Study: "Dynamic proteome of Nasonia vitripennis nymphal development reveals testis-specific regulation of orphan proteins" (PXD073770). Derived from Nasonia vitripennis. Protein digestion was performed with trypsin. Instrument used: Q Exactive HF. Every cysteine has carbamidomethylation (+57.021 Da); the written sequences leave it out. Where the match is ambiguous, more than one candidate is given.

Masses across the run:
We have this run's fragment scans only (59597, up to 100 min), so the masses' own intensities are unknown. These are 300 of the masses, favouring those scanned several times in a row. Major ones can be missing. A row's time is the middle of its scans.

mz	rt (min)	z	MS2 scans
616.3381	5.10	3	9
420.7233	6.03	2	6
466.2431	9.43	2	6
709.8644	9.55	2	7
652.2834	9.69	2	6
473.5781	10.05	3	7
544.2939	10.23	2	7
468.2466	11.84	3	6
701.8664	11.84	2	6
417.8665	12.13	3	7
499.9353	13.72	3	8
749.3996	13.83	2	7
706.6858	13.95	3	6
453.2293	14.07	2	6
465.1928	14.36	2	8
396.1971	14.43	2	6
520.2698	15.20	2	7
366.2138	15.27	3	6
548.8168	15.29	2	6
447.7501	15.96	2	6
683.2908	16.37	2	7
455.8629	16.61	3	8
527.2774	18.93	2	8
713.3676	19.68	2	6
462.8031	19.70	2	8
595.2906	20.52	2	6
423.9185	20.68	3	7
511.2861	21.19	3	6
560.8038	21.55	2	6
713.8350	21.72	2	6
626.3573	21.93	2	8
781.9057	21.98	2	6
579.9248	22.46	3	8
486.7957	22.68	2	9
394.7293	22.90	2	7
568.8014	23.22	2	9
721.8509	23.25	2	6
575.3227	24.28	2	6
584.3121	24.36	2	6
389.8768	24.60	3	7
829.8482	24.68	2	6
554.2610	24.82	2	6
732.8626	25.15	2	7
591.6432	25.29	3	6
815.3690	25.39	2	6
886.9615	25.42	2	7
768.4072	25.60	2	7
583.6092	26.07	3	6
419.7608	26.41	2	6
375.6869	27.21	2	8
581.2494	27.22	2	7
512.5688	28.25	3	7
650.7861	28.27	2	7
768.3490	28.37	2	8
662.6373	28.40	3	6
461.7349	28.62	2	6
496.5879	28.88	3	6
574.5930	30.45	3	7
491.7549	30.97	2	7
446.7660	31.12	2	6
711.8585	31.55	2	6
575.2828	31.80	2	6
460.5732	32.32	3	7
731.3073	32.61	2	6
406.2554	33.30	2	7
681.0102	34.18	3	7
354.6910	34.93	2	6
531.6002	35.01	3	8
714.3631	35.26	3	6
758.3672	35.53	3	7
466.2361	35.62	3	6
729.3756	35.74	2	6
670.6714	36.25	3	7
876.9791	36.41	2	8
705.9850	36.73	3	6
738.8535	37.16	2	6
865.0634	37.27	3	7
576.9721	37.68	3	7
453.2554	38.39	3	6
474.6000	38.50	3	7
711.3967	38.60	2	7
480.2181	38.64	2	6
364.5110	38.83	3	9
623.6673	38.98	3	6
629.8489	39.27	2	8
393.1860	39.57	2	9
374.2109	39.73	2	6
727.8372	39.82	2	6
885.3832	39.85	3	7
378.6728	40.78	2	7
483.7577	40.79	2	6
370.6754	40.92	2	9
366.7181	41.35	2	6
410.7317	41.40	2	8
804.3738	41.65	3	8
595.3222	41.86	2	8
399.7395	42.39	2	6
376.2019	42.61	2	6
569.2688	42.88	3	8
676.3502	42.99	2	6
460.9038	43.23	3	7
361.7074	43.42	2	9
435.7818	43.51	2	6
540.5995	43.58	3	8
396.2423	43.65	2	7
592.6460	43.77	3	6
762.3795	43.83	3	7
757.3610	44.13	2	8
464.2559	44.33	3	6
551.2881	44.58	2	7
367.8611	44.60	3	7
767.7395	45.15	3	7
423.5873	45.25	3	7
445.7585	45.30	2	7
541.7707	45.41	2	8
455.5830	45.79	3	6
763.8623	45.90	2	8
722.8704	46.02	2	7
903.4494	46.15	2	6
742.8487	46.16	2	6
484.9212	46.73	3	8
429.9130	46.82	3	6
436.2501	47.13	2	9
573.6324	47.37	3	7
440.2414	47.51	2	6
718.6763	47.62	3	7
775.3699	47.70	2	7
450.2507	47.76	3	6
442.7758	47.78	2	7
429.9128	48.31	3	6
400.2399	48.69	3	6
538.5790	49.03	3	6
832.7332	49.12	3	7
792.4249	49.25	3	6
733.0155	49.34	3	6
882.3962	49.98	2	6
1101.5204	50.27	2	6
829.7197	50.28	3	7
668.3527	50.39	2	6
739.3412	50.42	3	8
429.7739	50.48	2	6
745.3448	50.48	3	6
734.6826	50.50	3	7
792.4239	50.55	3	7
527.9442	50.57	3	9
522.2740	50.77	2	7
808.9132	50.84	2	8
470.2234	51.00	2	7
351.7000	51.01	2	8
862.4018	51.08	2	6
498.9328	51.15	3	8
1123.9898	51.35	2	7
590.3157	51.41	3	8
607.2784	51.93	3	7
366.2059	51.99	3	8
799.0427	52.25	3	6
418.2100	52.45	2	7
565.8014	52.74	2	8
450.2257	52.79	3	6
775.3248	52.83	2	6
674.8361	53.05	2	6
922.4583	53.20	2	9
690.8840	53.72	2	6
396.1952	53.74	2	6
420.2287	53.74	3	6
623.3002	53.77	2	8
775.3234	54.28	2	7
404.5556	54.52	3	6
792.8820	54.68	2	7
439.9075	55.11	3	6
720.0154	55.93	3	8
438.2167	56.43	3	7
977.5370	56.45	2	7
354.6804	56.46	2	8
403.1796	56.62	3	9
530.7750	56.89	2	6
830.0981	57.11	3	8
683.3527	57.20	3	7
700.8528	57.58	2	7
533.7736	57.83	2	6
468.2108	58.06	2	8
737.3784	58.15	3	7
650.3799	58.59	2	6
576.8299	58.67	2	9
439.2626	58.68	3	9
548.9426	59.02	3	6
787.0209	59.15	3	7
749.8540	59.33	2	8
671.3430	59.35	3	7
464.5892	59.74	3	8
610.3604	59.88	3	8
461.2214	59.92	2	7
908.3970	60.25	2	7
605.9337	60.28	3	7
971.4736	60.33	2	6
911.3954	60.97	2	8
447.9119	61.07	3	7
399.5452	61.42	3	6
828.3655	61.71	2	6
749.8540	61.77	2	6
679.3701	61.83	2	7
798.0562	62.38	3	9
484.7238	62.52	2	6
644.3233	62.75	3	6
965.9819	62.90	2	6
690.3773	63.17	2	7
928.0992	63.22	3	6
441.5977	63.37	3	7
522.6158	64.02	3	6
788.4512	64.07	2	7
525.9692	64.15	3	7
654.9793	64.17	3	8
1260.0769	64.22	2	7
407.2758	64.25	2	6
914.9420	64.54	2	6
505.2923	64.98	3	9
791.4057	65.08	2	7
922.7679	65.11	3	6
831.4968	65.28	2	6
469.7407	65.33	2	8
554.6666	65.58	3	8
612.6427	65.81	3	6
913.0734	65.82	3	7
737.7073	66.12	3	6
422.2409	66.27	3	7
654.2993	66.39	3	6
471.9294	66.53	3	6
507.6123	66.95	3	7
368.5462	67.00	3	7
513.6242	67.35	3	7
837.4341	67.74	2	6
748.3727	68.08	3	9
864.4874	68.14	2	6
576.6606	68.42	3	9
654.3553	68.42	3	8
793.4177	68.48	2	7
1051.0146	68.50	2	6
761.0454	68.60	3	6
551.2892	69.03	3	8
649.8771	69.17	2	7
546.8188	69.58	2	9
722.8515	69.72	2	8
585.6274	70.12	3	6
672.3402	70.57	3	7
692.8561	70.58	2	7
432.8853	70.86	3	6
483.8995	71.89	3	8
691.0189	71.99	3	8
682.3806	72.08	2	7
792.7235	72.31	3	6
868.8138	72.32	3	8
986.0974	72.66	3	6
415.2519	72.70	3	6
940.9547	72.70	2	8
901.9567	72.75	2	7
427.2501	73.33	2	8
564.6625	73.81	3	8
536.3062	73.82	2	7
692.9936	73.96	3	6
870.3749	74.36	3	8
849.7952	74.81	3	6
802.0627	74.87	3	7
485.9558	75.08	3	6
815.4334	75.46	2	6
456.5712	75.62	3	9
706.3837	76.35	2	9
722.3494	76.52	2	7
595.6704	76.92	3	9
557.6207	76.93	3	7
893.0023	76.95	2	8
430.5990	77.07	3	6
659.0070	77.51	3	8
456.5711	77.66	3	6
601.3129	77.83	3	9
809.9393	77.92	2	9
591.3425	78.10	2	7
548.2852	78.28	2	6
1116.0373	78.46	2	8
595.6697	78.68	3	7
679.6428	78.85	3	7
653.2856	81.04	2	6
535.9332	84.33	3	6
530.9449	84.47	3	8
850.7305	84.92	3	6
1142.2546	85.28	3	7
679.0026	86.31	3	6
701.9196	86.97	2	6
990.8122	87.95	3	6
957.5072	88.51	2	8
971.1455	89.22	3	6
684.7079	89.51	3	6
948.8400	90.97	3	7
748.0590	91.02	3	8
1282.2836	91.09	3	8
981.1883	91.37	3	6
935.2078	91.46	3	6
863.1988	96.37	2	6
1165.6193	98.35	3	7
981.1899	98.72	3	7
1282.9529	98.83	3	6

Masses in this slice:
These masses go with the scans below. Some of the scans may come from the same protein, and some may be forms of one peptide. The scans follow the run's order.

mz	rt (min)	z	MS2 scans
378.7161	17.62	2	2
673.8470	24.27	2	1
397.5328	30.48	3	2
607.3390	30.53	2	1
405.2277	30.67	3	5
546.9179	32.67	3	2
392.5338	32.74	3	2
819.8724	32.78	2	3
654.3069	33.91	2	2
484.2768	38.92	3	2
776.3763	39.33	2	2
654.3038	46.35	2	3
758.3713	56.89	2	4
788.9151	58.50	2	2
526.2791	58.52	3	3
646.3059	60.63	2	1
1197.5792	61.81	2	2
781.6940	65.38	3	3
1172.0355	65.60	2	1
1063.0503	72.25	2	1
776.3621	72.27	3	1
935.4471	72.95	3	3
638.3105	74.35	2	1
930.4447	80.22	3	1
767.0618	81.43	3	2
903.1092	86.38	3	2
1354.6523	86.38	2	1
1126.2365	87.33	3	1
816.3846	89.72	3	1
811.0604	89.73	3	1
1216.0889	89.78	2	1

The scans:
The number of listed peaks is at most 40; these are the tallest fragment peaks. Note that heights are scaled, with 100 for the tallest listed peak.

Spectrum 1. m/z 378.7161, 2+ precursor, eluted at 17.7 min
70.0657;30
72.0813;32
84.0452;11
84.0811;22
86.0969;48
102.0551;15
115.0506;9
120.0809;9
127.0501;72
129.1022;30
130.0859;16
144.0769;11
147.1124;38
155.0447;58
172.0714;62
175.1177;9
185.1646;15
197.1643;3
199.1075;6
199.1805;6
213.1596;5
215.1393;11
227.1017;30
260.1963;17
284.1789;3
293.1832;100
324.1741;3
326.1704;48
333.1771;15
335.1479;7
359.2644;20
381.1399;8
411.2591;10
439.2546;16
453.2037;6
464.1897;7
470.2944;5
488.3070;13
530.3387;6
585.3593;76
Sequences that fit:
1. GNPEVIK | secure, 99%
Protein: CUB domain-containing protein (100123346, A0A7M7G9Y2)
Annotation: 147.11 (y1); 260.20 (y2); 359.26 (y3); 488.31 (y4); 585.36 (y5); 293.18 (y5 2+); 172.07 (b2); 129.10 (y1-H2O); 130.09 (y1-NH3); 470.29 (y4-H2O); 284.18 (y5-H2O 2+); 155.04 (b2-NH3); 381.14 (b4-NH3); 144.08 (a2); 185.16 (VI-CO internal); 199.11 (PE-CO internal); 213.16 (VI internal); 227.10 (PE internal); 326.17 (PEV internal); 439.25 (PEVI internal); 70.07 (immonium P); 72.08 (immonium V); 84.05 (immonium E-H2O); 84.08 (immonium K-NH3); 86.10 (immonium L/I); 102.06 (immonium E)

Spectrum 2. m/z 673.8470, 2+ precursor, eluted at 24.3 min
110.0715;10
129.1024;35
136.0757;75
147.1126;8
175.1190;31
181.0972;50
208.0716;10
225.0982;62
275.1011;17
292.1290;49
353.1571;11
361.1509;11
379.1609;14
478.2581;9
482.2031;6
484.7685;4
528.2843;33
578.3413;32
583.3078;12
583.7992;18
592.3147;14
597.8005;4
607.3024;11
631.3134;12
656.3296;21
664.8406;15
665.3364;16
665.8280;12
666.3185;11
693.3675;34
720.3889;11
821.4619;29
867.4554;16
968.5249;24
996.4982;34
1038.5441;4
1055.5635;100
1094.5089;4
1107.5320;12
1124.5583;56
Sequences that fit:
1. YQSFKDFQKR | secure, 99%
Protein: RNA helicase (100113749, A0A7M7QR09)
Annotation: 175.12 (y1); 578.34 (y4); 693.37 (y5); 821.46 (y6); 968.52 (y7); 484.77 (y7 2+); 1055.56 (y8); 528.28 (y8 2+); 592.31 (y9 2+); 292.13 (b2); 379.16 (b3); 1038.54 (y8-NH3); 583.31 (y9-H2O 2+); 583.80 (y9-NH3 2+); 275.10 (b2-NH3); 361.15 (b3-H2O); 664.84 (prec-H2O 2+); 665.34 (prec-NH3 2+); 136.08 (immonium Y)
Likely also present: SHQEFIETTTR/2 at m/z 674.82, with 225.10 (b2); 353.16 (b3); 478.26 (y4); 607.30 (y5); 720.39 (y6); 867.46 (y7); 996.50 (y8); 1124.56 (y9)

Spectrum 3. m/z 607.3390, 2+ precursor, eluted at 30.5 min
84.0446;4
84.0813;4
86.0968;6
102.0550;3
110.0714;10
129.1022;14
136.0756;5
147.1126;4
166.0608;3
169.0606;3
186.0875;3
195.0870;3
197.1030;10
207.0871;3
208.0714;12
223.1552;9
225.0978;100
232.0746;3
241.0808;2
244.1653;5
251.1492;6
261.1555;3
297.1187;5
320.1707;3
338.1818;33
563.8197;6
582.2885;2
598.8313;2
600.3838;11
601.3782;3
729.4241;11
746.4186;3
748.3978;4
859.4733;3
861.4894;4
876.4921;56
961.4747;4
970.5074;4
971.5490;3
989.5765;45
Sequences that fit:
1. SHIFESLRPK | secure, 99%
Protein: CUB domain-containing protein (100123346, A0A7M7G9Y2)
Annotation: 147.11 (y1); 244.17 (y2); 600.38 (y5); 729.42 (y6); 876.49 (y7); 989.58 (y8); 563.82 (y9 2+); 225.10 (b2); 338.18 (b3); 970.51 (b8); 129.10 (y1-H2O); 859.47 (y7-NH3); 207.09 (b2-H2O); 320.17 (b3-H2O); 197.10 (a2); 223.16 (HI-CO internal); 251.15 (HI internal); 84.04 (immonium E-H2O); 84.08 (immonium K-NH3); 86.10 (immonium L/I); 102.06 (immonium E); 110.07 (immonium H)

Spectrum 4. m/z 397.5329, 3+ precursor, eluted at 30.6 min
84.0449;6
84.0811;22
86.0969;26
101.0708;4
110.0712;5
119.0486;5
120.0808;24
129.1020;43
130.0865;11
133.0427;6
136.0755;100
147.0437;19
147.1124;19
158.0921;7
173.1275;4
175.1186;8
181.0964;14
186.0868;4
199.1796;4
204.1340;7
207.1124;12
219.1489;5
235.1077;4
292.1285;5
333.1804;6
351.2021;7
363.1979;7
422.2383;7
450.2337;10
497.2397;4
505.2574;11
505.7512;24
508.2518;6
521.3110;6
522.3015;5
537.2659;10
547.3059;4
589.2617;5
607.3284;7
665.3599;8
Relative to scan 2, this peptide measures about 156.10 Da lighter. Shared peaks include that scan's b2. Shifted by that mass, divided by the ion's charge: scan 2's y4 to 422.24 (y3 here), y5 to 537.27 (y4 here), y6 to 665.36 (y5 here), y8 2+ to 450.23 (y7 2+ here).
Sequences that fit:
1. YQSFKDFQK | secure, 99%
Protein: RNA helicase (100113749, A0A7M7QR09)
Annotation: 147.11 (y1); 422.24 (y3); 537.27 (y4); 665.36 (y5); 333.18 (y5 2+); 450.23 (y7 2+); 292.13 (b2); 129.10 (y1-H2O); 130.09 (y1-NH3); 505.26 (y8-H2O 2+); 505.75 (y8-NH3 2+); 207.11 (SF-CO internal); 235.11 (SF internal); 84.04 (immonium Q-NH3); 84.08 (immonium K-NH3); 101.07 (immonium Q); 120.08 (immonium F); 136.08 (immonium Y)

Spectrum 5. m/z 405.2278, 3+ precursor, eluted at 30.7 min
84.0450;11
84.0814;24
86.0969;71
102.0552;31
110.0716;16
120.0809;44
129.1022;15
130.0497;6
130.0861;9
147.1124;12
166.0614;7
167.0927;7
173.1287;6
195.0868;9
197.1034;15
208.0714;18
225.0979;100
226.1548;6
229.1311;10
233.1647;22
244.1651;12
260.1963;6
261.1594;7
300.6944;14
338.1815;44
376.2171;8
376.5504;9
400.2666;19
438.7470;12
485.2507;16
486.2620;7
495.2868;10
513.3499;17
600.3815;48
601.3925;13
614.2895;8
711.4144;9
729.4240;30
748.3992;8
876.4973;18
The same neutral mass as scan 3, in a different charge state and at about the same time. Shared peaks include scan 3's b2, b3, y1, y2, y5, y6 and y7.
Sequences that fit:
1. SHIFESLRPK | secure, 99%
Protein: CUB domain-containing protein (100123346, A0A7M7G9Y2)
Annotation: 147.11 (y1); 244.17 (y2); 400.27 (y3); 513.35 (y4); 600.38 (y5); 300.69 (y5 2+); 729.42 (y6); 876.50 (y7); 438.75 (y7 2+); 495.29 (y8 2+); 376.22 (y9 3+); 225.10 (b2); 338.18 (b3); 485.25 (b4); 614.29 (b5); 129.10 (y1-H2O); 130.09 (y1-NH3); 226.15 (y2-H2O); 711.41 (y6-H2O); 197.10 (a2); 233.16 (IF-CO internal); 261.16 (IF internal); 84.05 (immonium E-H2O); 84.08 (immonium K-NH3); 86.10 (immonium L/I); 102.06 (immonium E); 110.07 (immonium H); 120.08 (immonium F); 376.55 (y9 3+ M+1)

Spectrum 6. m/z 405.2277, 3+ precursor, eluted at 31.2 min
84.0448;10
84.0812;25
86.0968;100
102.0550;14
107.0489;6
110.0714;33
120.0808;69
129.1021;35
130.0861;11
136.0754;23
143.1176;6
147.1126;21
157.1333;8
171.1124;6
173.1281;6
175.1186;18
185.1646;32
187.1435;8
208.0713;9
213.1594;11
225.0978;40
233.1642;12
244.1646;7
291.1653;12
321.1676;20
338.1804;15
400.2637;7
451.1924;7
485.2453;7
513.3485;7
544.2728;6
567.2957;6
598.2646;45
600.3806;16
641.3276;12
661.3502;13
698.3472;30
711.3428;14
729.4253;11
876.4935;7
The same precursor as scan 5. The peaks in common include that scan's b4, y1, y2, y3, y4, y5, y6 and y7.
Sequences that fit:
1. SHIFESLRPK | secure, 99%
Protein: CUB domain-containing protein (100123346, A0A7M7G9Y2)
Annotation: 147.11 (y1); 244.16 (y2); 400.26 (y3); 513.35 (y4); 600.38 (y5); 729.43 (y6); 876.49 (y7); 225.10 (b2); 338.18 (b3); 485.25 (b4); 129.10 (y1-H2O); 130.09 (y1-NH3); 84.04 (immonium E-H2O); 84.08 (immonium K-NH3); 86.10 (immonium L/I); 102.06 (immonium E); 110.07 (immonium H); 120.08 (immonium F)
Likely also present: VLFCSGK/2 at m/z 405.71, with 213.16 (b2); 291.17 (y3); 451.19 (y4); 598.26 (y5); 711.34 (y6)

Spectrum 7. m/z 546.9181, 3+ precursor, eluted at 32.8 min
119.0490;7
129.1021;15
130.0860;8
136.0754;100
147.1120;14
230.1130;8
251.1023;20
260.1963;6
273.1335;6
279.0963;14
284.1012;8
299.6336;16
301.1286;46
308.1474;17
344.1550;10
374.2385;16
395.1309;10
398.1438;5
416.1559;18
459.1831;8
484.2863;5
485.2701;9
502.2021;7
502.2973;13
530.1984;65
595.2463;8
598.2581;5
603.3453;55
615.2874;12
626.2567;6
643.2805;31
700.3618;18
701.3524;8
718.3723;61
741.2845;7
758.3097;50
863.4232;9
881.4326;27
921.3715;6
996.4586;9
Sequences that fit:
1. YHDNIDYDTQNIK | secure, 99%
Protein: CUB domain-containing protein (100123346, A0A7M7G9Y2)
Annotation: 147.11 (y1); 260.20 (y2); 374.24 (y3); 502.30 (y4); 603.35 (y5); 718.37 (y6); 881.43 (y7); 996.46 (y8); 301.13 (b2); 416.16 (b3); 530.20 (b4); 643.28 (b5); 758.31 (b6); 921.37 (b7); 129.10 (y1-H2O); 130.09 (y1-NH3); 484.29 (y4-H2O); 485.27 (y4-NH3); 700.36 (y6-H2O); 863.42 (y7-H2O); 398.14 (b3-H2O); 626.26 (b5-NH3); 741.28 (b6-NH3); 273.13 (a2); 502.20 (a4); 615.29 (a5); 230.11 (TQ internal); 251.10 (DY-CO internal); 279.10 (DY internal); 344.16 (TQN internal); 459.18 (DTQN internal); 136.08 (immonium Y)

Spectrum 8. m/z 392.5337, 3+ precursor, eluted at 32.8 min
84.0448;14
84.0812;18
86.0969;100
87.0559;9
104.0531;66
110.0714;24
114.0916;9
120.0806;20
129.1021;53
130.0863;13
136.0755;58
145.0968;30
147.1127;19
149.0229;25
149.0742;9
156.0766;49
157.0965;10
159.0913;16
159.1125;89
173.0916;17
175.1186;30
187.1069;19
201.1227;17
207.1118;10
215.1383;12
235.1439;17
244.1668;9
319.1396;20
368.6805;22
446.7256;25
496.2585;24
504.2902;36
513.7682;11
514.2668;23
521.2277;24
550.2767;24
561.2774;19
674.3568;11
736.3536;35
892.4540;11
Sequences that fit:
1. MQELLNKYH | secure, 99%
Protein: CUB domain-containing protein (100123346, A0A7M7G9Y2)
Annotation: 156.08 (y1); 319.14 (y2); 561.28 (y4); 674.36 (y5); 513.77 (y8-H2O 2+); 514.27 (y8-NH3 2+); 84.04 (immonium E-H2O); 84.08 (immonium K-NH3); 86.10 (immonium L/I); 87.06 (immonium N); 104.05 (immonium M); 110.07 (immonium H); 136.08 (immonium Y)

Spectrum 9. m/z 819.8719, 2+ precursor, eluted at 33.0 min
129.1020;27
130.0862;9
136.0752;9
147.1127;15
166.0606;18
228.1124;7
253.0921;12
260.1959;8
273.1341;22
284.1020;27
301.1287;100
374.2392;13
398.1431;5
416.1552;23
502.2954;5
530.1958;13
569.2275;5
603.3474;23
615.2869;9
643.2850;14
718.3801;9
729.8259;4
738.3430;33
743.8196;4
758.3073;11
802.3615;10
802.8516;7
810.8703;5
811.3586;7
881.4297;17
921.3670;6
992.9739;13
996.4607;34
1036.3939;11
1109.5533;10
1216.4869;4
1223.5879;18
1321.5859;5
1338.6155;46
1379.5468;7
The same neutral mass as scan 7, at another charge and at about the same time. The peaks in common include that scan's y1, y2, y3, y4, y5, y6, y7 and y8.
Sequences that fit:
1. YHDNIDYDTQNIK | secure, 99%
Protein: CUB domain-containing protein (100123346, A0A7M7G9Y2)
Annotation: 147.11 (y1); 260.20 (y2); 374.24 (y3); 502.30 (y4); 603.35 (y5); 718.38 (y6); 881.43 (y7); 996.46 (y8); 1109.55 (y9); 1223.59 (y10); 1338.62 (y11); 738.34 (y12 2+); 301.13 (b2); 416.16 (b3); 530.20 (b4); 643.29 (b5); 758.31 (b6); 921.37 (b7); 1036.39 (b8); 569.23 (b9 2+); 1379.55 (b11); 129.10 (y1-H2O); 130.09 (y1-NH3); 1321.59 (y11-NH3); 729.83 (y12-NH3 2+); 398.14 (b3-H2O); 273.13 (a2); 615.29 (a5); 810.87 (prec-H2O 2+); 811.36 (prec-NH3 2+); 253.09 (HD internal); 136.08 (immonium Y)

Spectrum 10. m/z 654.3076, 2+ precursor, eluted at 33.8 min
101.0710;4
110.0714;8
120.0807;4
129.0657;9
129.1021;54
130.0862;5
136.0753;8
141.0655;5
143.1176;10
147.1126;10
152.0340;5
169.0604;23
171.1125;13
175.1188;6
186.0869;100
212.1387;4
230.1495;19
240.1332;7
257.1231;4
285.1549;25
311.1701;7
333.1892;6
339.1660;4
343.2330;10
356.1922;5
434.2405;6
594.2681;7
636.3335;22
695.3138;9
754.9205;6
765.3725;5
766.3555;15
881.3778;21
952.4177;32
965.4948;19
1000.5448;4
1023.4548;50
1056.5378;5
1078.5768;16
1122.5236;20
Sequences that fit:
1. GQVAADATCTWK | secure, 99%
Protein: CUB domain-containing protein (100123346, A0A7M7G9Y2)
Annotation: 147.11 (y1); 333.19 (y2); 434.24 (y3); 594.27 (y4); 695.31 (y5); 766.36 (y6); 881.38 (y7); 952.42 (y8); 1023.45 (y9); 1122.52 (y10); 186.09 (b2); 285.15 (b3); 356.19 (b4); 129.10 (y1-H2O); 130.09 (y1-NH3); 169.06 (b2-NH3); 339.17 (b4-NH3); 143.12 (VA-CO internal); 171.11 (VA internal); 101.07 (immonium Q)
Likely also present: TKISLEPGTAYK/2 at m/z 654.36, with 230.15 (b2); 343.23 (b3); 636.33 (y6); 765.37 (y7); 965.49 (y9); 1078.58 (y10)

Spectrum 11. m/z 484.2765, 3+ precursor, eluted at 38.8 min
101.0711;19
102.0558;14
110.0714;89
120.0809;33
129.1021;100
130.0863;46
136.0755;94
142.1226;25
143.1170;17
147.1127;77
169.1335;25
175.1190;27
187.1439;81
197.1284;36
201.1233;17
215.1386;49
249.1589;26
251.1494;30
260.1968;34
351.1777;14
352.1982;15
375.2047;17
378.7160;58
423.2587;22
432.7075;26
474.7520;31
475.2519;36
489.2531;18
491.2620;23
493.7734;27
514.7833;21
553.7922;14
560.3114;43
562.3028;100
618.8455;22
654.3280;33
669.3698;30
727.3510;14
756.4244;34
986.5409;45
Sequences that fit:
1. LTLHGLQQHYLK | uncertain, 50%
2. LTLHGLQQHYIK | uncertain, 50%
Protein: RNA helicase (100113749, A0A7M7QR09)
Annotation (top candidate): 147.11 (y1); 260.20 (y2); 423.26 (y3); 986.54 (y8); 493.77 (y8 2+); 562.30 (y9 2+); 375.20 (y9 3+); 618.85 (y10 2+); 669.37 (y11 2+); 215.14 (b2); 514.78 (b9 2+); 129.10 (y1-H2O); 130.09 (y1-NH3); 553.79 (y9-NH3 2+); 197.13 (b2-H2O); 187.14 (a2); 251.15 (LH internal); 352.20 (TLH internal); 101.07 (immonium Q); 110.07 (immonium H); 136.08 (immonium Y)

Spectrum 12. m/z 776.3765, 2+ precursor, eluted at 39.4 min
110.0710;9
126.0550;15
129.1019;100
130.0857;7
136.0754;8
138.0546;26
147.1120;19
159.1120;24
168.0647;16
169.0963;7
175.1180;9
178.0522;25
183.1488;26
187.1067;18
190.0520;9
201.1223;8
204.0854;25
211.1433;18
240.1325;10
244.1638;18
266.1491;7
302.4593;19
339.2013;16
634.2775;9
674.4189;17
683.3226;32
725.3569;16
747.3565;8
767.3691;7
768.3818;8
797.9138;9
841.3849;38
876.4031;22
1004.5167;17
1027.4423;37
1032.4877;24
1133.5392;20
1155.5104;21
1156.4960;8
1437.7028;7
Sequences that fit: none found

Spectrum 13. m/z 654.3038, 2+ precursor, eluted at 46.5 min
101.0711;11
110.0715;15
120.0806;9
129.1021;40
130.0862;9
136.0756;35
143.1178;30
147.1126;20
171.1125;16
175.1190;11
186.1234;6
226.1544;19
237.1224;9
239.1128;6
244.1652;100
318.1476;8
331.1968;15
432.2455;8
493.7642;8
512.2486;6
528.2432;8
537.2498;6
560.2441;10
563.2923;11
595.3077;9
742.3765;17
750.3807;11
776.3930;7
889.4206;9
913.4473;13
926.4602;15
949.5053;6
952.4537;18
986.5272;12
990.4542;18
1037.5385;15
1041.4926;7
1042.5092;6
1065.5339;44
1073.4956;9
Sequences that fit:
1. GLM[Oxidation]TM[Oxidation]FYTSPK | secure, 99%
Protein: CUB domain-containing protein (100123346, A0A7M7G9Y2)
Annotation: 147.11 (y1); 244.17 (y2); 331.20 (y3); 432.25 (y4); 595.31 (y5); 742.38 (y6); 990.45 (y8); 171.11 (b2); 318.15 (b3); 129.10 (y1-H2O); 130.09 (y1-NH3); 226.15 (y2-H2O); 926.46 (y8-CH4SO); 1073.50 (y9-CH4SO); 560.24 (y9-H2O 2+); 143.12 (a2); 120.08 (immonium F); 136.08 (immonium Y)

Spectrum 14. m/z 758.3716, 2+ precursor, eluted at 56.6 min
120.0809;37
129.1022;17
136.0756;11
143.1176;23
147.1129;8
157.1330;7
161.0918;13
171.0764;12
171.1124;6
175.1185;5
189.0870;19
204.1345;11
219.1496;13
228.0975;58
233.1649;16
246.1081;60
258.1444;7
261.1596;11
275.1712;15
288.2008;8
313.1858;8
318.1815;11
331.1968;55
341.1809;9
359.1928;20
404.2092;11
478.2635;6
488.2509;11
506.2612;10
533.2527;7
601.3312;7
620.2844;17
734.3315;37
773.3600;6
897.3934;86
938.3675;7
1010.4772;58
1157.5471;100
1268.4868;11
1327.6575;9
Sequences that fit:
1. TSGIFLYNSEEAGK | secure, 99%
Protein: CUB domain-containing protein (100123346, A0A7M7G9Y2)
Annotation: 147.11 (y1); 204.13 (y2); 275.17 (y3); 404.21 (y4); 533.25 (y5); 620.28 (y6); 734.33 (y7); 897.39 (y8); 1010.48 (y9); 1157.55 (y10); 1327.66 (y12); 189.09 (b2); 246.11 (b3); 359.19 (b4); 506.26 (b5); 129.10 (y1-H2O); 258.14 (y3-NH3); 171.08 (b2-H2O); 228.10 (b3-H2O); 341.18 (b4-H2O); 488.25 (b5-H2O); 601.33 (b6-H2O); 161.09 (a2); 331.20 (a4); 478.26 (a5); 143.12 (GI-CO internal); 171.11 (GI internal); 233.16 (IF-CO internal); 261.16 (IF internal); 318.18 (GIF internal); 120.08 (immonium F); 136.08 (immonium Y)

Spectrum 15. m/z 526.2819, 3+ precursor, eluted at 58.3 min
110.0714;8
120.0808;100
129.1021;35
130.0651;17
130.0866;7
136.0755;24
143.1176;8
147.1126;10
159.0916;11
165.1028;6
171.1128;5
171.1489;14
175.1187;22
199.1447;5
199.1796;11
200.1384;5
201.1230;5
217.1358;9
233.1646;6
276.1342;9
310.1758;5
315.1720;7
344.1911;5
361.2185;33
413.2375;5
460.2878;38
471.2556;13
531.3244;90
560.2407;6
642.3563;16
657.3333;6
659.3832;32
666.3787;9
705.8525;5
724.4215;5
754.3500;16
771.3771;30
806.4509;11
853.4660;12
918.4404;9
Sequences that fit:
1. KLNDWNFQAVSVR | secure, 99%
Protein: CUB domain-containing protein (100123346, A0A7M7G9Y2)
Annotation: 175.12 (y1); 361.22 (y3); 460.29 (y4); 531.32 (y5); 659.38 (y6); 806.45 (y7); 471.26 (b4); 657.33 (b5); 771.38 (b6); 918.44 (b7); 344.19 (y3-NH3); 642.36 (y6-NH3); 754.35 (b6-NH3); 143.12 (AV-CO internal); 171.11 (AV internal); 276.13 (FQ internal); 120.08 (immonium F); 159.09 (immonium W)

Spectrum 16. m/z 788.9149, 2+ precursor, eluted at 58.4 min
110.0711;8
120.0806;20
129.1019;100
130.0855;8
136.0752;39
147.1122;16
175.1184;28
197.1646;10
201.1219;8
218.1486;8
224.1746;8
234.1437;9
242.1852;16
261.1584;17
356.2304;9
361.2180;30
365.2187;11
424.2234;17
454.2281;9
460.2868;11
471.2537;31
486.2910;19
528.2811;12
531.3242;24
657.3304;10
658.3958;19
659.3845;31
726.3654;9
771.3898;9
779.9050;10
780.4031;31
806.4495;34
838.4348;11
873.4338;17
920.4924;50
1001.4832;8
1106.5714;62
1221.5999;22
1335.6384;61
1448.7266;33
Same neutral mass as scan 15, at another charge and at about the same time. Shared peaks include scan 15's b4, b5, y1, y3, y4, y5, y6 and y7.
Sequences that fit:
1. KLNDWNFQAVSVR | secure, 99%
Protein: CUB domain-containing protein (100123346, A0A7M7G9Y2)
Annotation: 175.12 (y1); 361.22 (y3); 460.29 (y4); 531.32 (y5); 659.38 (y6); 806.45 (y7); 920.49 (y8); 1106.57 (y9); 1221.60 (y10); 1335.64 (y11); 1448.73 (y12); 242.19 (b2); 356.23 (b3); 471.25 (b4); 657.33 (b5); 224.17 (b2-H2O); 454.23 (b4-NH3); 779.91 (prec-H2O 2+); 780.40 (prec-NH3 2+); 120.08 (immonium F)

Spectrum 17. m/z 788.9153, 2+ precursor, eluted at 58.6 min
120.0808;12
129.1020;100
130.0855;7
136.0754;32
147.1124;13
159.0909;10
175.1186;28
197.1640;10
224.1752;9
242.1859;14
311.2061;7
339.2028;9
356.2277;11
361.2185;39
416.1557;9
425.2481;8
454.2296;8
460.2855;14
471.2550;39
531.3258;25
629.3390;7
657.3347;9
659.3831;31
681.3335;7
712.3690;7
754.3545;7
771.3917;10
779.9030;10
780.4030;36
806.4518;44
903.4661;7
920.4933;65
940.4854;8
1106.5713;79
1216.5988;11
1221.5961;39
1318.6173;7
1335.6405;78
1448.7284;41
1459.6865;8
Same precursor as scan 16 and at about the same time. Recurring here: scan 16's y5, y6, y7, y8, y9, y10, y11 and y12.
Sequences that fit:
1. KLNDWNFQAVSVR | secure, 99%
Protein: CUB domain-containing protein (100123346, A0A7M7G9Y2)
Annotation: 175.12 (y1); 361.22 (y3); 460.29 (y4); 531.33 (y5); 659.38 (y6); 806.45 (y7); 920.49 (y8); 1106.57 (y9); 1221.60 (y10); 1335.64 (y11); 1448.73 (y12); 242.19 (b2); 356.23 (b3); 471.26 (b4); 657.33 (b5); 1216.60 (b10); 903.47 (y8-NH3); 1318.62 (y11-NH3); 224.18 (b2-H2O); 339.20 (b3-NH3); 454.23 (b4-NH3); 754.35 (b6-NH3); 629.34 (a5); 779.90 (prec-H2O 2+); 780.40 (prec-NH3 2+); 416.16 (NDW internal); 120.08 (immonium F); 159.09 (immonium W)

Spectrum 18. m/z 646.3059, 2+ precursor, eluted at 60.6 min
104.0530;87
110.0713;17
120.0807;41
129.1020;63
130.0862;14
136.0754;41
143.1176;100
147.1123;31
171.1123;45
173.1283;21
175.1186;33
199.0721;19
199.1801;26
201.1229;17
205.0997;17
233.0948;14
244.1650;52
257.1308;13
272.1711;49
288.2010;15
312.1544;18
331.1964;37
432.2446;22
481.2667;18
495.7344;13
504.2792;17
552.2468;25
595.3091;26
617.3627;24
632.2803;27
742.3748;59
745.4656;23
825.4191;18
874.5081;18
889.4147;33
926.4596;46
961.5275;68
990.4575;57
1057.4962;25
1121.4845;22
Compared with scan 13, this peptide measures about 16.00 Da lighter. Recurring here: scan 13's b2, y1, y2, y3, y4, y5, y6 and y8.
Sequences that fit:
1. GLMTM[Oxidation]FYTSPK | secure, 99%
Protein: CUB domain-containing protein (100123346, A0A7M7G9Y2)
Annotation: 147.11 (y1); 244.17 (y2); 331.20 (y3); 432.24 (y4); 595.31 (y5); 742.37 (y6); 889.41 (y7); 990.46 (y8); 495.73 (y8 2+); 171.11 (b2); 129.10 (y1-H2O); 130.09 (y1-NH3); 926.46 (y8-CH4SO); 1057.50 (y9-CH4SO); 552.25 (y9-H2O 2+); 143.12 (a2); 205.10 (MT-CO internal); 233.09 (MT internal); 104.05 (immonium M); 120.08 (immonium F); 136.08 (immonium Y)

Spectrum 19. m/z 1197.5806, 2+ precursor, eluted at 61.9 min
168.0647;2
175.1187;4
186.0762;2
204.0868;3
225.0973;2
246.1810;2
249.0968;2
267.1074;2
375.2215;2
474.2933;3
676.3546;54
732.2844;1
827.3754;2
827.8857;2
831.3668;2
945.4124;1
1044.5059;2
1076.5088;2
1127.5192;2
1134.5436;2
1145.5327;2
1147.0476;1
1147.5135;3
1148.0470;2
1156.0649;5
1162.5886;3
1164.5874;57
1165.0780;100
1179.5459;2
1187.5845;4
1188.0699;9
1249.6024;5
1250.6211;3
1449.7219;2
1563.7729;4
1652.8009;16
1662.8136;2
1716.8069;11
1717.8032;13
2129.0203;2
Sequences that fit:
1. EHGSSSFVNSISSQENMVVEVK | probable, 90%
Protein: CUB domain-containing protein (100123346, A0A7M7G9Y2)
Annotation: 246.18 (y2); 375.22 (y3); 474.29 (y4); 1162.59 (y10); 1249.60 (y11); 1449.72 (y13); 1563.77 (y14); 1662.81 (y15); 267.11 (b2); 732.28 (b7); 831.37 (b8); 945.41 (b9); 1145.53 (b11); 249.10 (b2-H2O); 1127.52 (b11-H2O)

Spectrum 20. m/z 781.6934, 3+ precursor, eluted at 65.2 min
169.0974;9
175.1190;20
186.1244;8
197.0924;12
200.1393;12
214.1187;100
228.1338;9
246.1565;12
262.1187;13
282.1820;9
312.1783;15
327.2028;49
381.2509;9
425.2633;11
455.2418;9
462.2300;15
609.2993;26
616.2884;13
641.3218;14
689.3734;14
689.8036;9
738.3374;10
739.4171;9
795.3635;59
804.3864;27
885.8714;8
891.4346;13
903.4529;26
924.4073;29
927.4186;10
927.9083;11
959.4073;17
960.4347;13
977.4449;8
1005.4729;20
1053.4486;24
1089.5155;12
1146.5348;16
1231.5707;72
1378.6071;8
Sequences that fit:
1. VNIVFNYDM[Oxidation]PENSDTYLHR | secure, 99%
Protein: RNA helicase (100113749, A0A7M7QR09)
Annotation: 175.12 (y1); 312.18 (y2); 425.26 (y3); 689.37 (y5); 891.43 (y7); 1005.47 (y8); 1231.57 (y10); 616.29 (y10 2+); 1378.61 (y11); 689.80 (y11 2+); 885.87 (y14 2+); 959.41 (y15 2+); 214.12 (b2); 327.20 (b3); 197.09 (b2-NH3); 186.12 (a2); 200.14 (NI-CO internal); 228.13 (NI internal); 262.12 (FN internal)
Likely also present: AFVHWYVGEGM[Oxidation]EEGEFSEAR/3 at m/z 782.68, with 246.16 (y2); 455.24 (b4); 462.23 (y4); 609.30 (y5); 641.32 (b5); 738.34 (y6); 795.36 (y7); 804.39 (b6); 903.45 (b7); 924.41 (y8); 1053.45 (y9); 1089.52 (b9); 1146.53 (b10)

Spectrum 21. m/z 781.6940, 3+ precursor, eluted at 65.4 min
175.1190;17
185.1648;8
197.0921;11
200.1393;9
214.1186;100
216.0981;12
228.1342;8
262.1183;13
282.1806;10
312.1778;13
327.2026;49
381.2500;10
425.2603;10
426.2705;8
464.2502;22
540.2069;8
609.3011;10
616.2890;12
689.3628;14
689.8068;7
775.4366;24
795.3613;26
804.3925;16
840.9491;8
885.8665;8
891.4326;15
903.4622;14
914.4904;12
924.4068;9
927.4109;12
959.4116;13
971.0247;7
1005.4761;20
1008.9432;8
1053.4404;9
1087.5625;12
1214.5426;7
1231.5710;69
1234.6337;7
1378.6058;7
Same precursor as scan 20 and at about the same time. The peaks in common include scan 20's y7, y8, y10, y10 2+, y11, y11 2+, y14 2+ and y15 2+.
Sequences that fit:
1. VNIVFNYDM[Oxidation]PENSDTYLHR | secure, 99%
Protein: RNA helicase (100113749, A0A7M7QR09)
Annotation: 175.12 (y1); 312.18 (y2); 425.26 (y3); 804.39 (y6); 891.43 (y7); 1005.48 (y8); 1231.57 (y10); 616.29 (y10 2+); 1378.61 (y11); 689.81 (y11 2+); 885.87 (y14 2+); 959.41 (y15 2+); 1008.94 (y16 2+); 214.12 (b2); 327.20 (b3); 426.27 (b4); 1214.54 (y10-NH3); 927.41 (y15-CH4SO 2+); 197.09 (b2-NH3); 200.14 (NI-CO internal); 228.13 (NI internal); 262.12 (FN internal); 540.21 (FNYD internal)

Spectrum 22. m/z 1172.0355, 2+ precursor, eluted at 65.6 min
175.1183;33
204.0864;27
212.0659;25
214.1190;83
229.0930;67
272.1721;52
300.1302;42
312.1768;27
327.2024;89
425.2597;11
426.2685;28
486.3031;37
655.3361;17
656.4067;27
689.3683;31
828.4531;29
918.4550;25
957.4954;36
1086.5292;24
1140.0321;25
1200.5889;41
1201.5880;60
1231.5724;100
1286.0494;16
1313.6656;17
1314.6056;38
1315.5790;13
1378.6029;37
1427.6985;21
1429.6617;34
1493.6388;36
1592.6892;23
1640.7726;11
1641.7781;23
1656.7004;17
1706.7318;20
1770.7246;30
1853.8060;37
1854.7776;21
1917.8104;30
Same neutral mass as scan 20, in a different charge state and at about the same time. Shared peaks include scan 20's b2, b3, y1, y2, y3, y5, y10 and y11.
Sequences that fit:
1. VNIVFNYDM[Oxidation]PENSDTYLHR | secure, 99%
Protein: RNA helicase (100113749, A0A7M7QR09)
Annotation: 175.12 (y1); 312.18 (y2); 425.26 (y3); 689.37 (y5); 1231.57 (y10); 1378.60 (y11); 1493.64 (y12); 1656.70 (y13); 1770.72 (y14); 1917.81 (y15); 214.12 (b2); 327.20 (b3); 426.27 (b4); 1314.61 (y11-CH4SO); 1592.69 (y13-CH4SO); 1706.73 (y14-CH4SO); 1853.81 (y15-CH4SO); 1140.03 (prec-CH4SO 2+)

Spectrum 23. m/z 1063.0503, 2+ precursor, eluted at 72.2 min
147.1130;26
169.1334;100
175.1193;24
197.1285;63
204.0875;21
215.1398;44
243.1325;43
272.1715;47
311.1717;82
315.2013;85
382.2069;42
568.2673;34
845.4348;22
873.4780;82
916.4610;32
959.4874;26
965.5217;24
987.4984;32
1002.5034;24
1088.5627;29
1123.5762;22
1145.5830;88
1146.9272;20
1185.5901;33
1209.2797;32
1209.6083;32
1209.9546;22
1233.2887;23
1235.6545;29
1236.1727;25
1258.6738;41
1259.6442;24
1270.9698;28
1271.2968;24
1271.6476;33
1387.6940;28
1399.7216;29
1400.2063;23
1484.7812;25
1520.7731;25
Sequences that fit: no peptide assigned

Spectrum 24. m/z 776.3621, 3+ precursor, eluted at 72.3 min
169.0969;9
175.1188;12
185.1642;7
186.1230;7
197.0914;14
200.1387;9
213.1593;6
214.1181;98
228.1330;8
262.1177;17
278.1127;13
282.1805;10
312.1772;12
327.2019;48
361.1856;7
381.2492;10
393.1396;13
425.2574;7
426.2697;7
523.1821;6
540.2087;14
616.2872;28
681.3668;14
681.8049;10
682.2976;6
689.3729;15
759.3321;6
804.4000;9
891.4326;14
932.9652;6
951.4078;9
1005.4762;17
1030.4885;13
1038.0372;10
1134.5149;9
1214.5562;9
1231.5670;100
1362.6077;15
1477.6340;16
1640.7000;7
Compared with scan 22, the neutral mass is about 15.99 Da lighter. The peaks in common include scan 22's b2, b3, b4, y1, y2, y3, y5 and y10. Moved by the same mass: scan 22's y11 to 1362.61, y12 to 1477.63, y13 to 1640.70.
Sequences that fit:
1. VNIVFNYDMPENSDTYLHR | secure, 99%
Protein: RNA helicase (100113749, A0A7M7QR09)
Annotation: 175.12 (y1); 312.18 (y2); 425.26 (y3); 689.37 (y5); 804.40 (y6); 891.43 (y7); 1005.48 (y8); 1134.51 (y9); 1231.57 (y10); 616.29 (y10 2+); 1362.61 (y11); 681.80 (y11 2+); 1477.63 (y12); 1640.70 (y13); 951.41 (y15 2+); 214.12 (b2); 327.20 (b3); 426.27 (b4); 197.09 (b2-NH3); 186.12 (a2); 185.16 (IV-CO internal); 200.14 (NI-CO internal); 213.16 (IV internal); 228.13 (NI internal); 262.12 (FN internal); 278.11 (NY internal); 361.19 (VFN internal); 393.14 (NYD internal); 540.21 (FNYD internal)

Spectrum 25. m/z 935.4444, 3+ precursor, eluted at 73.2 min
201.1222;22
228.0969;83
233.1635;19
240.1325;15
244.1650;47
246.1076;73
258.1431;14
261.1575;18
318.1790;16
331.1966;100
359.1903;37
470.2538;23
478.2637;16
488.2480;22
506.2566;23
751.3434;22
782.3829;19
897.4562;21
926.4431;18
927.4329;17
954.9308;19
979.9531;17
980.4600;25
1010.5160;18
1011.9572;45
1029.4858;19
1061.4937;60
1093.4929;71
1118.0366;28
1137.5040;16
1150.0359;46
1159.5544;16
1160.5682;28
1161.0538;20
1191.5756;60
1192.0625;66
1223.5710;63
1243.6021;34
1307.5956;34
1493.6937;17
Compared with scan 14, this peptide measures about 1288.58 Da heavier. Shared peaks include that scan's b3, b4 and b5.
Sequences that fit:
1. TSGIFLYNSEEAGKGLM[Oxidation]TM[Oxidation]FYTSPK | probable, 90%
Protein: CUB domain-containing protein (100123346, A0A7M7G9Y2)
Annotation: 244.17 (y2); 331.20 (y3); 1137.50 (y9); 1307.60 (y11); 782.38 (y14 2+); 954.93 (y17 2+); 1011.96 (y18 2+); 1093.49 (y19 2+); 1150.04 (y20 2+); 1223.57 (y21 2+); 246.11 (b3); 359.19 (b4); 506.26 (b5); 1243.60 (y11-CH4SO); 979.95 (y18-CH4SO 2+); 1061.49 (y19-CH4SO 2+); 1118.04 (y20-CH4SO 2+); 228.10 (b3-H2O); 488.25 (b5-H2O); 478.26 (a5); 233.16 (IF-CO internal); 240.13 (SGI-H2O internal); 258.14 (SGI internal); 261.16 (IF internal); 318.18 (GIF internal); 980.46 (y18-CH4SO 2+ M+1)

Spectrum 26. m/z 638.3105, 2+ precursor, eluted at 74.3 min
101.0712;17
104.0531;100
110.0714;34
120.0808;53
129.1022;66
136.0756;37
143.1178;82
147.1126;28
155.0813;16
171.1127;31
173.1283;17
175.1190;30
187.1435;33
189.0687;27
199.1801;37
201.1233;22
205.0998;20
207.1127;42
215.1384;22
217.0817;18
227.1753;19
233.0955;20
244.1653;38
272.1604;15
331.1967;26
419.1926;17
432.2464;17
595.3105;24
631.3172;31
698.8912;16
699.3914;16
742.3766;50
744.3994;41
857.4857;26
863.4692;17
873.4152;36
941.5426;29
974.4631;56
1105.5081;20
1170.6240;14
Compared with scan 18, the neutral mass is about 15.99 Da lighter. Shared peaks include scan 18's b2, y1, y2, y3, y4, y5 and y6. Moved by the same mass: that scan's y7 to 873.42, y8 to 974.46.
Sequences that fit:
1. GLMTMFYTSPK | secure, 99%
Protein: CUB domain-containing protein (100123346, A0A7M7G9Y2)
Annotation: 147.11 (y1); 244.17 (y2); 331.20 (y3); 432.25 (y4); 595.31 (y5); 742.38 (y6); 873.42 (y7); 974.46 (y8); 1105.51 (y9); 171.11 (b2); 129.10 (y1-H2O); 143.12 (a2); 205.10 (MT-CO internal); 233.10 (MT internal); 104.05 (immonium M); 120.08 (immonium F); 136.08 (immonium Y)

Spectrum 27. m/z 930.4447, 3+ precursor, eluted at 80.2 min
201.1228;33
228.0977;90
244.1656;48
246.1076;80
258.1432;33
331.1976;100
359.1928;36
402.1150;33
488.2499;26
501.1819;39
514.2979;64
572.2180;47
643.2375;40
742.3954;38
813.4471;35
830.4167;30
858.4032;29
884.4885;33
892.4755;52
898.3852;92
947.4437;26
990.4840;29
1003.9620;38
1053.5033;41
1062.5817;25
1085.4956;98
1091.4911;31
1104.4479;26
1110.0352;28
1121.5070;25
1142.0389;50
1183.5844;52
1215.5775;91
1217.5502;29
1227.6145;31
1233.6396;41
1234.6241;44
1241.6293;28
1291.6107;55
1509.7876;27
Sequences that fit:
1. TSGIFLYNSEEAGKGLMTM[Oxidation]FYTSPK isolated at M+1 | uncertain, 55%
2. TSGIFLYNSEEAGKGLM[Oxidation]TMFYTSPK isolated at M+1 | outside chance, 35%
Protein: CUB domain-containing protein (100123346, A0A7M7G9Y2)
Annotation (top candidate): 244.17 (y2); 331.20 (y3); 1121.51 (y9); 1291.61 (y11); 1003.96 (y18 2+); 1085.50 (y19 2+); 1142.04 (y20 2+); 1215.58 (y21 2+); 246.11 (b3); 359.19 (b4); 1217.55 (y10-NH3); 1227.61 (y11-CH4SO); 1053.50 (y19-CH4SO 2+); 1110.04 (y20-CH4SO 2+); 228.10 (b3-H2O); 488.25 (b5-H2O); 258.14 (SGI internal)

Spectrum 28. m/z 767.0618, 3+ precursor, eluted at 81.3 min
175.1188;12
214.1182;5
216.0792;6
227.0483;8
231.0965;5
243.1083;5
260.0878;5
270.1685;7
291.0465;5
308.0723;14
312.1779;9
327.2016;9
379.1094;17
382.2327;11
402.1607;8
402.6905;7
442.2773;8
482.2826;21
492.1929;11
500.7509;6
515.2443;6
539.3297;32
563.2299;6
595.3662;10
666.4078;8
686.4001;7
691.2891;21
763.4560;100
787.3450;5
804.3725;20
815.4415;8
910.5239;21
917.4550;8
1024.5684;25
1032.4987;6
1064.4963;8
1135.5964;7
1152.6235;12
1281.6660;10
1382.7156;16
Sequences that fit:
1. CM[Oxidation]ALAQLLTEQNFPAIGIHR | secure, 99%
Protein: RNA helicase (100113749, A0A7M7QR09)
Annotation: 175.12 (y1); 312.18 (y2); 482.28 (y4); 595.37 (y5); 666.41 (y6); 763.46 (y7); 382.23 (y7 2+); 910.52 (y8); 1024.57 (y9); 1152.62 (y10); 1281.67 (y11); 1382.72 (y12); 308.07 (b2); 379.11 (b3); 492.19 (b4); 563.23 (b5); 691.29 (b6); 804.37 (b7); 917.46 (b8); 1135.60 (y10-NH3); 787.35 (b7-NH3); 231.10 (TE internal); 243.11 (QN internal)

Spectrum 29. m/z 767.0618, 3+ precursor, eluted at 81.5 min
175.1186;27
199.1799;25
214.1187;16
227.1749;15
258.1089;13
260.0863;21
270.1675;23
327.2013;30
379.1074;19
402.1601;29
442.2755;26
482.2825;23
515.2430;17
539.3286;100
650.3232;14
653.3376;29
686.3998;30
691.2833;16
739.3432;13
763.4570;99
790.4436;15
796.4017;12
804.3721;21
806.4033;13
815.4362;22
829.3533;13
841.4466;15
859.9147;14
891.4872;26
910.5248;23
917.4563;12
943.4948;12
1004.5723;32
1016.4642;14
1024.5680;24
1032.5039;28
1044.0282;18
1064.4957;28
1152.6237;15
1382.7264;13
The same precursor as scan 28 and at about the same time. Shared peaks include scan 28's b8, y1, y4, y7, y8, y9, y10 and y12.
Sequences that fit:
1. CM[Oxidation]ALAQLLTEQNFPAIGIHR | secure, 99%
Protein: RNA helicase (100113749, A0A7M7QR09)
Annotation: 175.12 (y1); 482.28 (y4); 763.46 (y7); 910.52 (y8); 1024.57 (y9); 1152.62 (y10); 1382.73 (y12); 379.11 (b3); 691.28 (b6); 804.37 (b7); 917.46 (b8)

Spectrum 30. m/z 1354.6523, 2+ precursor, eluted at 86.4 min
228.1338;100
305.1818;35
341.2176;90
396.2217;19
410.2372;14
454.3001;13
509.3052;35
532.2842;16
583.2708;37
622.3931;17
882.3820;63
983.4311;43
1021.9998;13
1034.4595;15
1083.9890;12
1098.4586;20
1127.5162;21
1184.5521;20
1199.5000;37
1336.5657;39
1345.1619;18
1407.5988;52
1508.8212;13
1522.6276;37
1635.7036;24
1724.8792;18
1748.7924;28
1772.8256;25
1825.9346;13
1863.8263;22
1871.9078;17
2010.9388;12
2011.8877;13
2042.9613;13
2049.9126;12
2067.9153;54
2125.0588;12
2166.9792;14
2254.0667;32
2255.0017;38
Sequences that fit:
1. INIISVGFDLLDAHTDTPSDYDSAK isolated at M+1 | secure, 99%
Protein: CUB domain-containing protein (100123346, A0A7M7G9Y2)
Annotation: 305.18 (y3); 583.27 (y5); 882.38 (y8); 983.43 (y9); 1098.46 (y10); 1199.50 (y11); 1336.57 (y12); 1407.60 (y13); 1522.63 (y14); 1635.70 (y15); 1748.79 (y16); 1863.83 (y17); 2067.92 (y19); 1034.46 (y19 2+); 2166.98 (y20); 1083.99 (y20 2+); 1127.52 (y21 2+); 228.13 (b2); 341.22 (b3); 454.30 (b4); 1508.82 (b14); 1724.88 (b16); 1825.93 (b17); 2125.06 (b20); 2049.91 (y19-H2O); 622.39 (b6-H2O); 1345.16 (prec-H2O 2+)

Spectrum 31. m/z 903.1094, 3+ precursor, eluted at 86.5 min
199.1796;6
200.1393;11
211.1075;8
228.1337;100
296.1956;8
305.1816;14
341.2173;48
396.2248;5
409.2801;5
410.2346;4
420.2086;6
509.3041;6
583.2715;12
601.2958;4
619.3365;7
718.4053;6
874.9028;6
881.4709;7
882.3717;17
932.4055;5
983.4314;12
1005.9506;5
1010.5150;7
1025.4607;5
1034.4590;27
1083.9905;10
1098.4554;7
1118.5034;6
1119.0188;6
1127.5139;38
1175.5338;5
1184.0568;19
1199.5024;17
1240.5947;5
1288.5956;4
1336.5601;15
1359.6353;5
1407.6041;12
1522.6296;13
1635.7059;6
Sequences that fit:
1. INIISVGFDLLDAHTDTPSDYDSAK | secure, 99%
Protein: CUB domain-containing protein (100123346, A0A7M7G9Y2)
Annotation: 305.18 (y3); 420.21 (y4); 583.27 (y5); 983.43 (y9); 1098.46 (y10); 1199.50 (y11); 1336.56 (y12); 1407.60 (y13); 1522.63 (y14); 1635.71 (y15); 874.90 (y16 2+); 932.41 (y17 2+); 1005.95 (y18 2+); 1034.46 (y19 2+); 1083.99 (y20 2+); 1127.51 (y21 2+); 1184.06 (y22 2+); 1240.59 (y23 2+); 228.13 (b2); 341.22 (b3); 1025.46 (y19-H2O 2+); 1118.50 (y21-H2O 2+); 1175.53 (y22-NH3 2+); 1288.60 (y24-H2O 2+); 211.11 (b2-NH3); 200.14 (a2)

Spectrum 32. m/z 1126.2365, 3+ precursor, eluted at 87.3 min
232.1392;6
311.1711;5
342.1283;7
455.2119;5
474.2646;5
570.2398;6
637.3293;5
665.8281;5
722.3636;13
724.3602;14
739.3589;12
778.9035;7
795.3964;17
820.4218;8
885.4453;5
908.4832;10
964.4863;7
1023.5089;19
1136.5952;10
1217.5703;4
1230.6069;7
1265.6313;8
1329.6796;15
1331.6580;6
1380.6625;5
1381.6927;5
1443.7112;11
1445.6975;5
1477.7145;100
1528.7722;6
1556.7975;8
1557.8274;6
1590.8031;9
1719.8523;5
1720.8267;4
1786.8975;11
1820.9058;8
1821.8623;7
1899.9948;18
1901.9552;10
Sequences that fit:
1. ILNDVQERFDVNITELPDEIDLASYIEGR | secure, 99%
Protein: RNA helicase (100113749, A0A7M7QR09)
Annotation: 232.14 (y2); 474.26 (y4); 637.33 (y5); 724.36 (y6); 795.40 (y7); 908.48 (y8); 1023.51 (y9); 1136.60 (y10); 1265.63 (y11); 1380.66 (y12); 1477.71 (y13); 739.36 (y13 2+); 1590.80 (y14); 1719.85 (y15); 1820.91 (y16); 1230.61 (b10); 1329.68 (b11); 1443.71 (b12); 722.36 (b12 2+); 1556.80 (b13); 778.90 (b13 2+); 1786.90 (b15); 1899.99 (b16); 820.42 (b14-H2O 2+); 885.45 (b15-NH3 2+); 342.13 (PDE internal); 455.21 (ELPD internal); 570.24 (PDEID internal)

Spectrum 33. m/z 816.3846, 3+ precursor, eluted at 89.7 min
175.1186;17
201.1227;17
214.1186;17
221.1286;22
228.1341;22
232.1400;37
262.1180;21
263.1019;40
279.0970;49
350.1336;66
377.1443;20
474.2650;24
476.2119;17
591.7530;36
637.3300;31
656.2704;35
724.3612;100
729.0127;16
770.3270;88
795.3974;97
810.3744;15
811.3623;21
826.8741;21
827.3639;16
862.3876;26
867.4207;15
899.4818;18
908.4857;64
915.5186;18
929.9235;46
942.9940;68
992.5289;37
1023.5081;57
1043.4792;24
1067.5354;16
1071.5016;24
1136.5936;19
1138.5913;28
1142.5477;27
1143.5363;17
Against scan 32, the neutral mass is about 929.56 Da lighter. The peaks in common include scan 32's y2, y4, y5, y6, y7, y8, y9 and y10.
Sequences that fit:
1. FDVNITELPDEIDLASYIEGR with a potassium ion in place of a proton (+37.956 Da); the site is not settled | probable, 90%
Protein: RNA helicase (100113749, A0A7M7QR09)
Annotation: 175.12 (y1); 232.14 (y2); 474.27 (y4); 637.33 (y5); 724.36 (y6); 795.40 (y7); 908.49 (y8); 1023.51 (y9); 1136.59 (y10); 929.92 (y16 2+); 1043.48 (y18 2+); 729.01 (y19 3+); 263.10 (b2); 476.21 (b4); 810.37 (prec-H2O 3+); 214.12 (VN internal); 228.13 (NI internal)

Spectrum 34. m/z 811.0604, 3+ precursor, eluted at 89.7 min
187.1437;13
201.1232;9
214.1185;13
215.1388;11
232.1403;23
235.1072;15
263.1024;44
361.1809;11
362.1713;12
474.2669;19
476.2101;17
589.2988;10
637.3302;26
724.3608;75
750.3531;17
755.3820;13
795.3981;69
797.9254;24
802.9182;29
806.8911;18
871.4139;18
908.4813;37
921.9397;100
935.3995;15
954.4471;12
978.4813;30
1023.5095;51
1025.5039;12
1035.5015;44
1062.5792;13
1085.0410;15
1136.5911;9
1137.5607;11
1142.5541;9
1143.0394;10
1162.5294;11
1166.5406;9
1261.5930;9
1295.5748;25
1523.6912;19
Compared with scan 33, this peptide measures about 15.97 Da lighter. Shared peaks include that scan's y2, y4, y5, y6, y7, y8, y9 and y10. Shifted by that mass, divided by the ion's charge: scan 33's y16 2+ to 921.94, y18 2+ to 1035.50.
Sequences that fit:
1. FDVNITELPDEIDLASYIEGR with a sodium ion in place of a proton (+21.982 Da); the site is not settled | probable, 90%
Protein: RNA helicase (100113749, A0A7M7QR09)
Annotation: 232.14 (y2); 361.18 (y3); 474.27 (y4); 637.33 (y5); 724.36 (y6); 795.40 (y7); 908.48 (y8); 1023.51 (y9); 1136.59 (y10); 871.41 (y15 2+); 921.94 (y16 2+); 978.48 (y17 2+); 1035.50 (y18 2+); 1085.04 (y19 2+); 1142.55 (y20 2+); 263.10 (b2); 362.17 (b3); 476.21 (b4); 589.30 (b5); 954.45 (b8); 1166.54 (b10); 1295.57 (b11); 1523.69 (b13); 235.11 (a2); 187.14 (IT-CO internal); 214.12 (VN internal); 215.14 (IT internal)

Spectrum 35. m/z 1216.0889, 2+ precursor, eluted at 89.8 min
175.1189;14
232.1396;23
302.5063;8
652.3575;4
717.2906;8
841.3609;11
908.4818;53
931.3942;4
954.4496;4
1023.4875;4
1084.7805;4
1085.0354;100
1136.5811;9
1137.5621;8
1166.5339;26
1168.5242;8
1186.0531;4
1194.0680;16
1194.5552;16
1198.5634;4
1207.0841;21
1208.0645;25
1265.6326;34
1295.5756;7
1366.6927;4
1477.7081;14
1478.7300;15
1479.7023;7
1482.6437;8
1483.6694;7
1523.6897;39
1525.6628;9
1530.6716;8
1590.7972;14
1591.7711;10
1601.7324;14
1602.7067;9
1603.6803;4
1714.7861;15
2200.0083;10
Sequences that fit:
1. FDVNITELPDEIDLASYIEGR, carrying a sodium ion in place of a proton (+21.982 Da) at an undetermined site | uncertain, 40%
Protein: RNA helicase (100113749, A0A7M7QR09), if the peptide is right
Annotation: 175.12 (y1); 232.14 (y2); 908.48 (y8); 1136.58 (y10); 1265.63 (y11); 1477.71 (y13); 1590.80 (y14); 1085.04 (y19 2+); 841.36 (b7); 954.45 (b8); 1166.53 (b10); 1295.58 (b11); 1523.69 (b13); 2200.01 (b19); 1207.08 (prec-H2O 2+)

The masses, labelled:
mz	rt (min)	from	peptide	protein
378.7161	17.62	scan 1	GNPEVIK	CUB domain-containing protein (A0A7M7G9Y2)
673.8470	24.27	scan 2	YQSFKDFQKR	RNA helicase (A0A7M7QR09)
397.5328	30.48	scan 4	YQSFKDFQK	RNA helicase (A0A7M7QR09)
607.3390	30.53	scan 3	SHIFESLRPK	CUB domain-containing protein (A0A7M7G9Y2)
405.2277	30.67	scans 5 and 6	SHIFESLRPK	CUB domain-containing protein (A0A7M7G9Y2)
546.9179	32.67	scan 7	YHDNIDYDTQNIK	CUB domain-containing protein (A0A7M7G9Y2)
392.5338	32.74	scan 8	MQELLNKYH	CUB domain-containing protein (A0A7M7G9Y2)
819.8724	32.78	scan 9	YHDNIDYDTQNIK	CUB domain-containing protein (A0A7M7G9Y2)
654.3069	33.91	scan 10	GQVAADATCTWK	CUB domain-containing protein (A0A7M7G9Y2)
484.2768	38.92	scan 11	LTLHGLQQHYLK (I or L uncertain)	RNA helicase (A0A7M7QR09)
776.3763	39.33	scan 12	unassigned	-
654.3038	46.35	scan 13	GLM[Oxidation]TM[Oxidation]FYTSPK	CUB domain-containing protein (A0A7M7G9Y2)
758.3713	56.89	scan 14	TSGIFLYNSEEAGK	CUB domain-containing protein (A0A7M7G9Y2)
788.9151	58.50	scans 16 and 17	KLNDWNFQAVSVR	CUB domain-containing protein (A0A7M7G9Y2)
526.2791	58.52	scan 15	KLNDWNFQAVSVR	CUB domain-containing protein (A0A7M7G9Y2)
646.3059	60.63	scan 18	GLMTM[Oxidation]FYTSPK	CUB domain-containing protein (A0A7M7G9Y2)
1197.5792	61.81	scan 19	EHGSSSFVNSISSQENMVVEVK	CUB domain-containing protein (A0A7M7G9Y2)
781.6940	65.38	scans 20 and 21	VNIVFNYDM[Oxidation]PENSDTYLHR	RNA helicase (A0A7M7QR09)
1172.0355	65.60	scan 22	VNIVFNYDM[Oxidation]PENSDTYLHR	RNA helicase (A0A7M7QR09)
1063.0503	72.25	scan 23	unassigned	-
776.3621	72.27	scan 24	VNIVFNYDMPENSDTYLHR	RNA helicase (A0A7M7QR09)
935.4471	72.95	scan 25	TSGIFLYNSEEAGKGLM[Oxidation]TM[Oxidation]FYTSPK	CUB domain-containing protein (A0A7M7G9Y2)
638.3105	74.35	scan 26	GLMTMFYTSPK	CUB domain-containing protein (A0A7M7G9Y2)
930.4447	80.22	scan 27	TSGIFLYNSEEAGKGLMTM[Oxidation]FYTSPK isolated at M+1 (site uncertain)	CUB domain-containing protein (A0A7M7G9Y2)
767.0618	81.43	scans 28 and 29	CM[Oxidation]ALAQLLTEQNFPAIGIHR	RNA helicase (A0A7M7QR09)
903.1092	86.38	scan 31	INIISVGFDLLDAHTDTPSDYDSAK	CUB domain-containing protein (A0A7M7G9Y2)
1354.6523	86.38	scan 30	INIISVGFDLLDAHTDTPSDYDSAK isolated at M+1	CUB domain-containing protein (A0A7M7G9Y2)
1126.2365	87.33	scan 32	ILNDVQERFDVNITELPDEIDLASYIEGR	RNA helicase (A0A7M7QR09)
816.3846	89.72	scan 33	FDVNITELPDEIDLASYIEGR with a potassium ion in place of a proton (+37.956 Da) (unlocalised)	RNA helicase (A0A7M7QR09)
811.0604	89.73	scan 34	FDVNITELPDEIDLASYIEGR, carrying a sodium ion in place of a proton (+21.982 Da) at an undetermined site	RNA helicase (A0A7M7QR09)
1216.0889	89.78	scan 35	FDVNITELPDEIDLASYIEGR with a sodium ion in place of a proton (+21.982 Da) (unlocalised) (only a guess)	RNA helicase (A0A7M7QR09), if the peptide is right

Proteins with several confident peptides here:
- Scans 1, 3, 5, 6, 7, 8, 9, 10, 13, 14, 15, 16, 17, 18, 19, 25, 26, 27, 30 and 31: 11 peptides of CUB domain-containing protein (100123346, A0A7M7G9Y2). These scans cover residues 22-51, 71-82, 91-175 and 186-194 of its 194 residues.
- Scans 2, 4, 11, 20, 21, 22, 24, 28, 29, 32, 33 and 34: 7 peptides of RNA helicase (100113749, A0A7M7QR09). These scans cover residues 255-266, 298-317, 328-337, 354-372 and 397-425 of its 425 residues. Scan 35 may belong here too.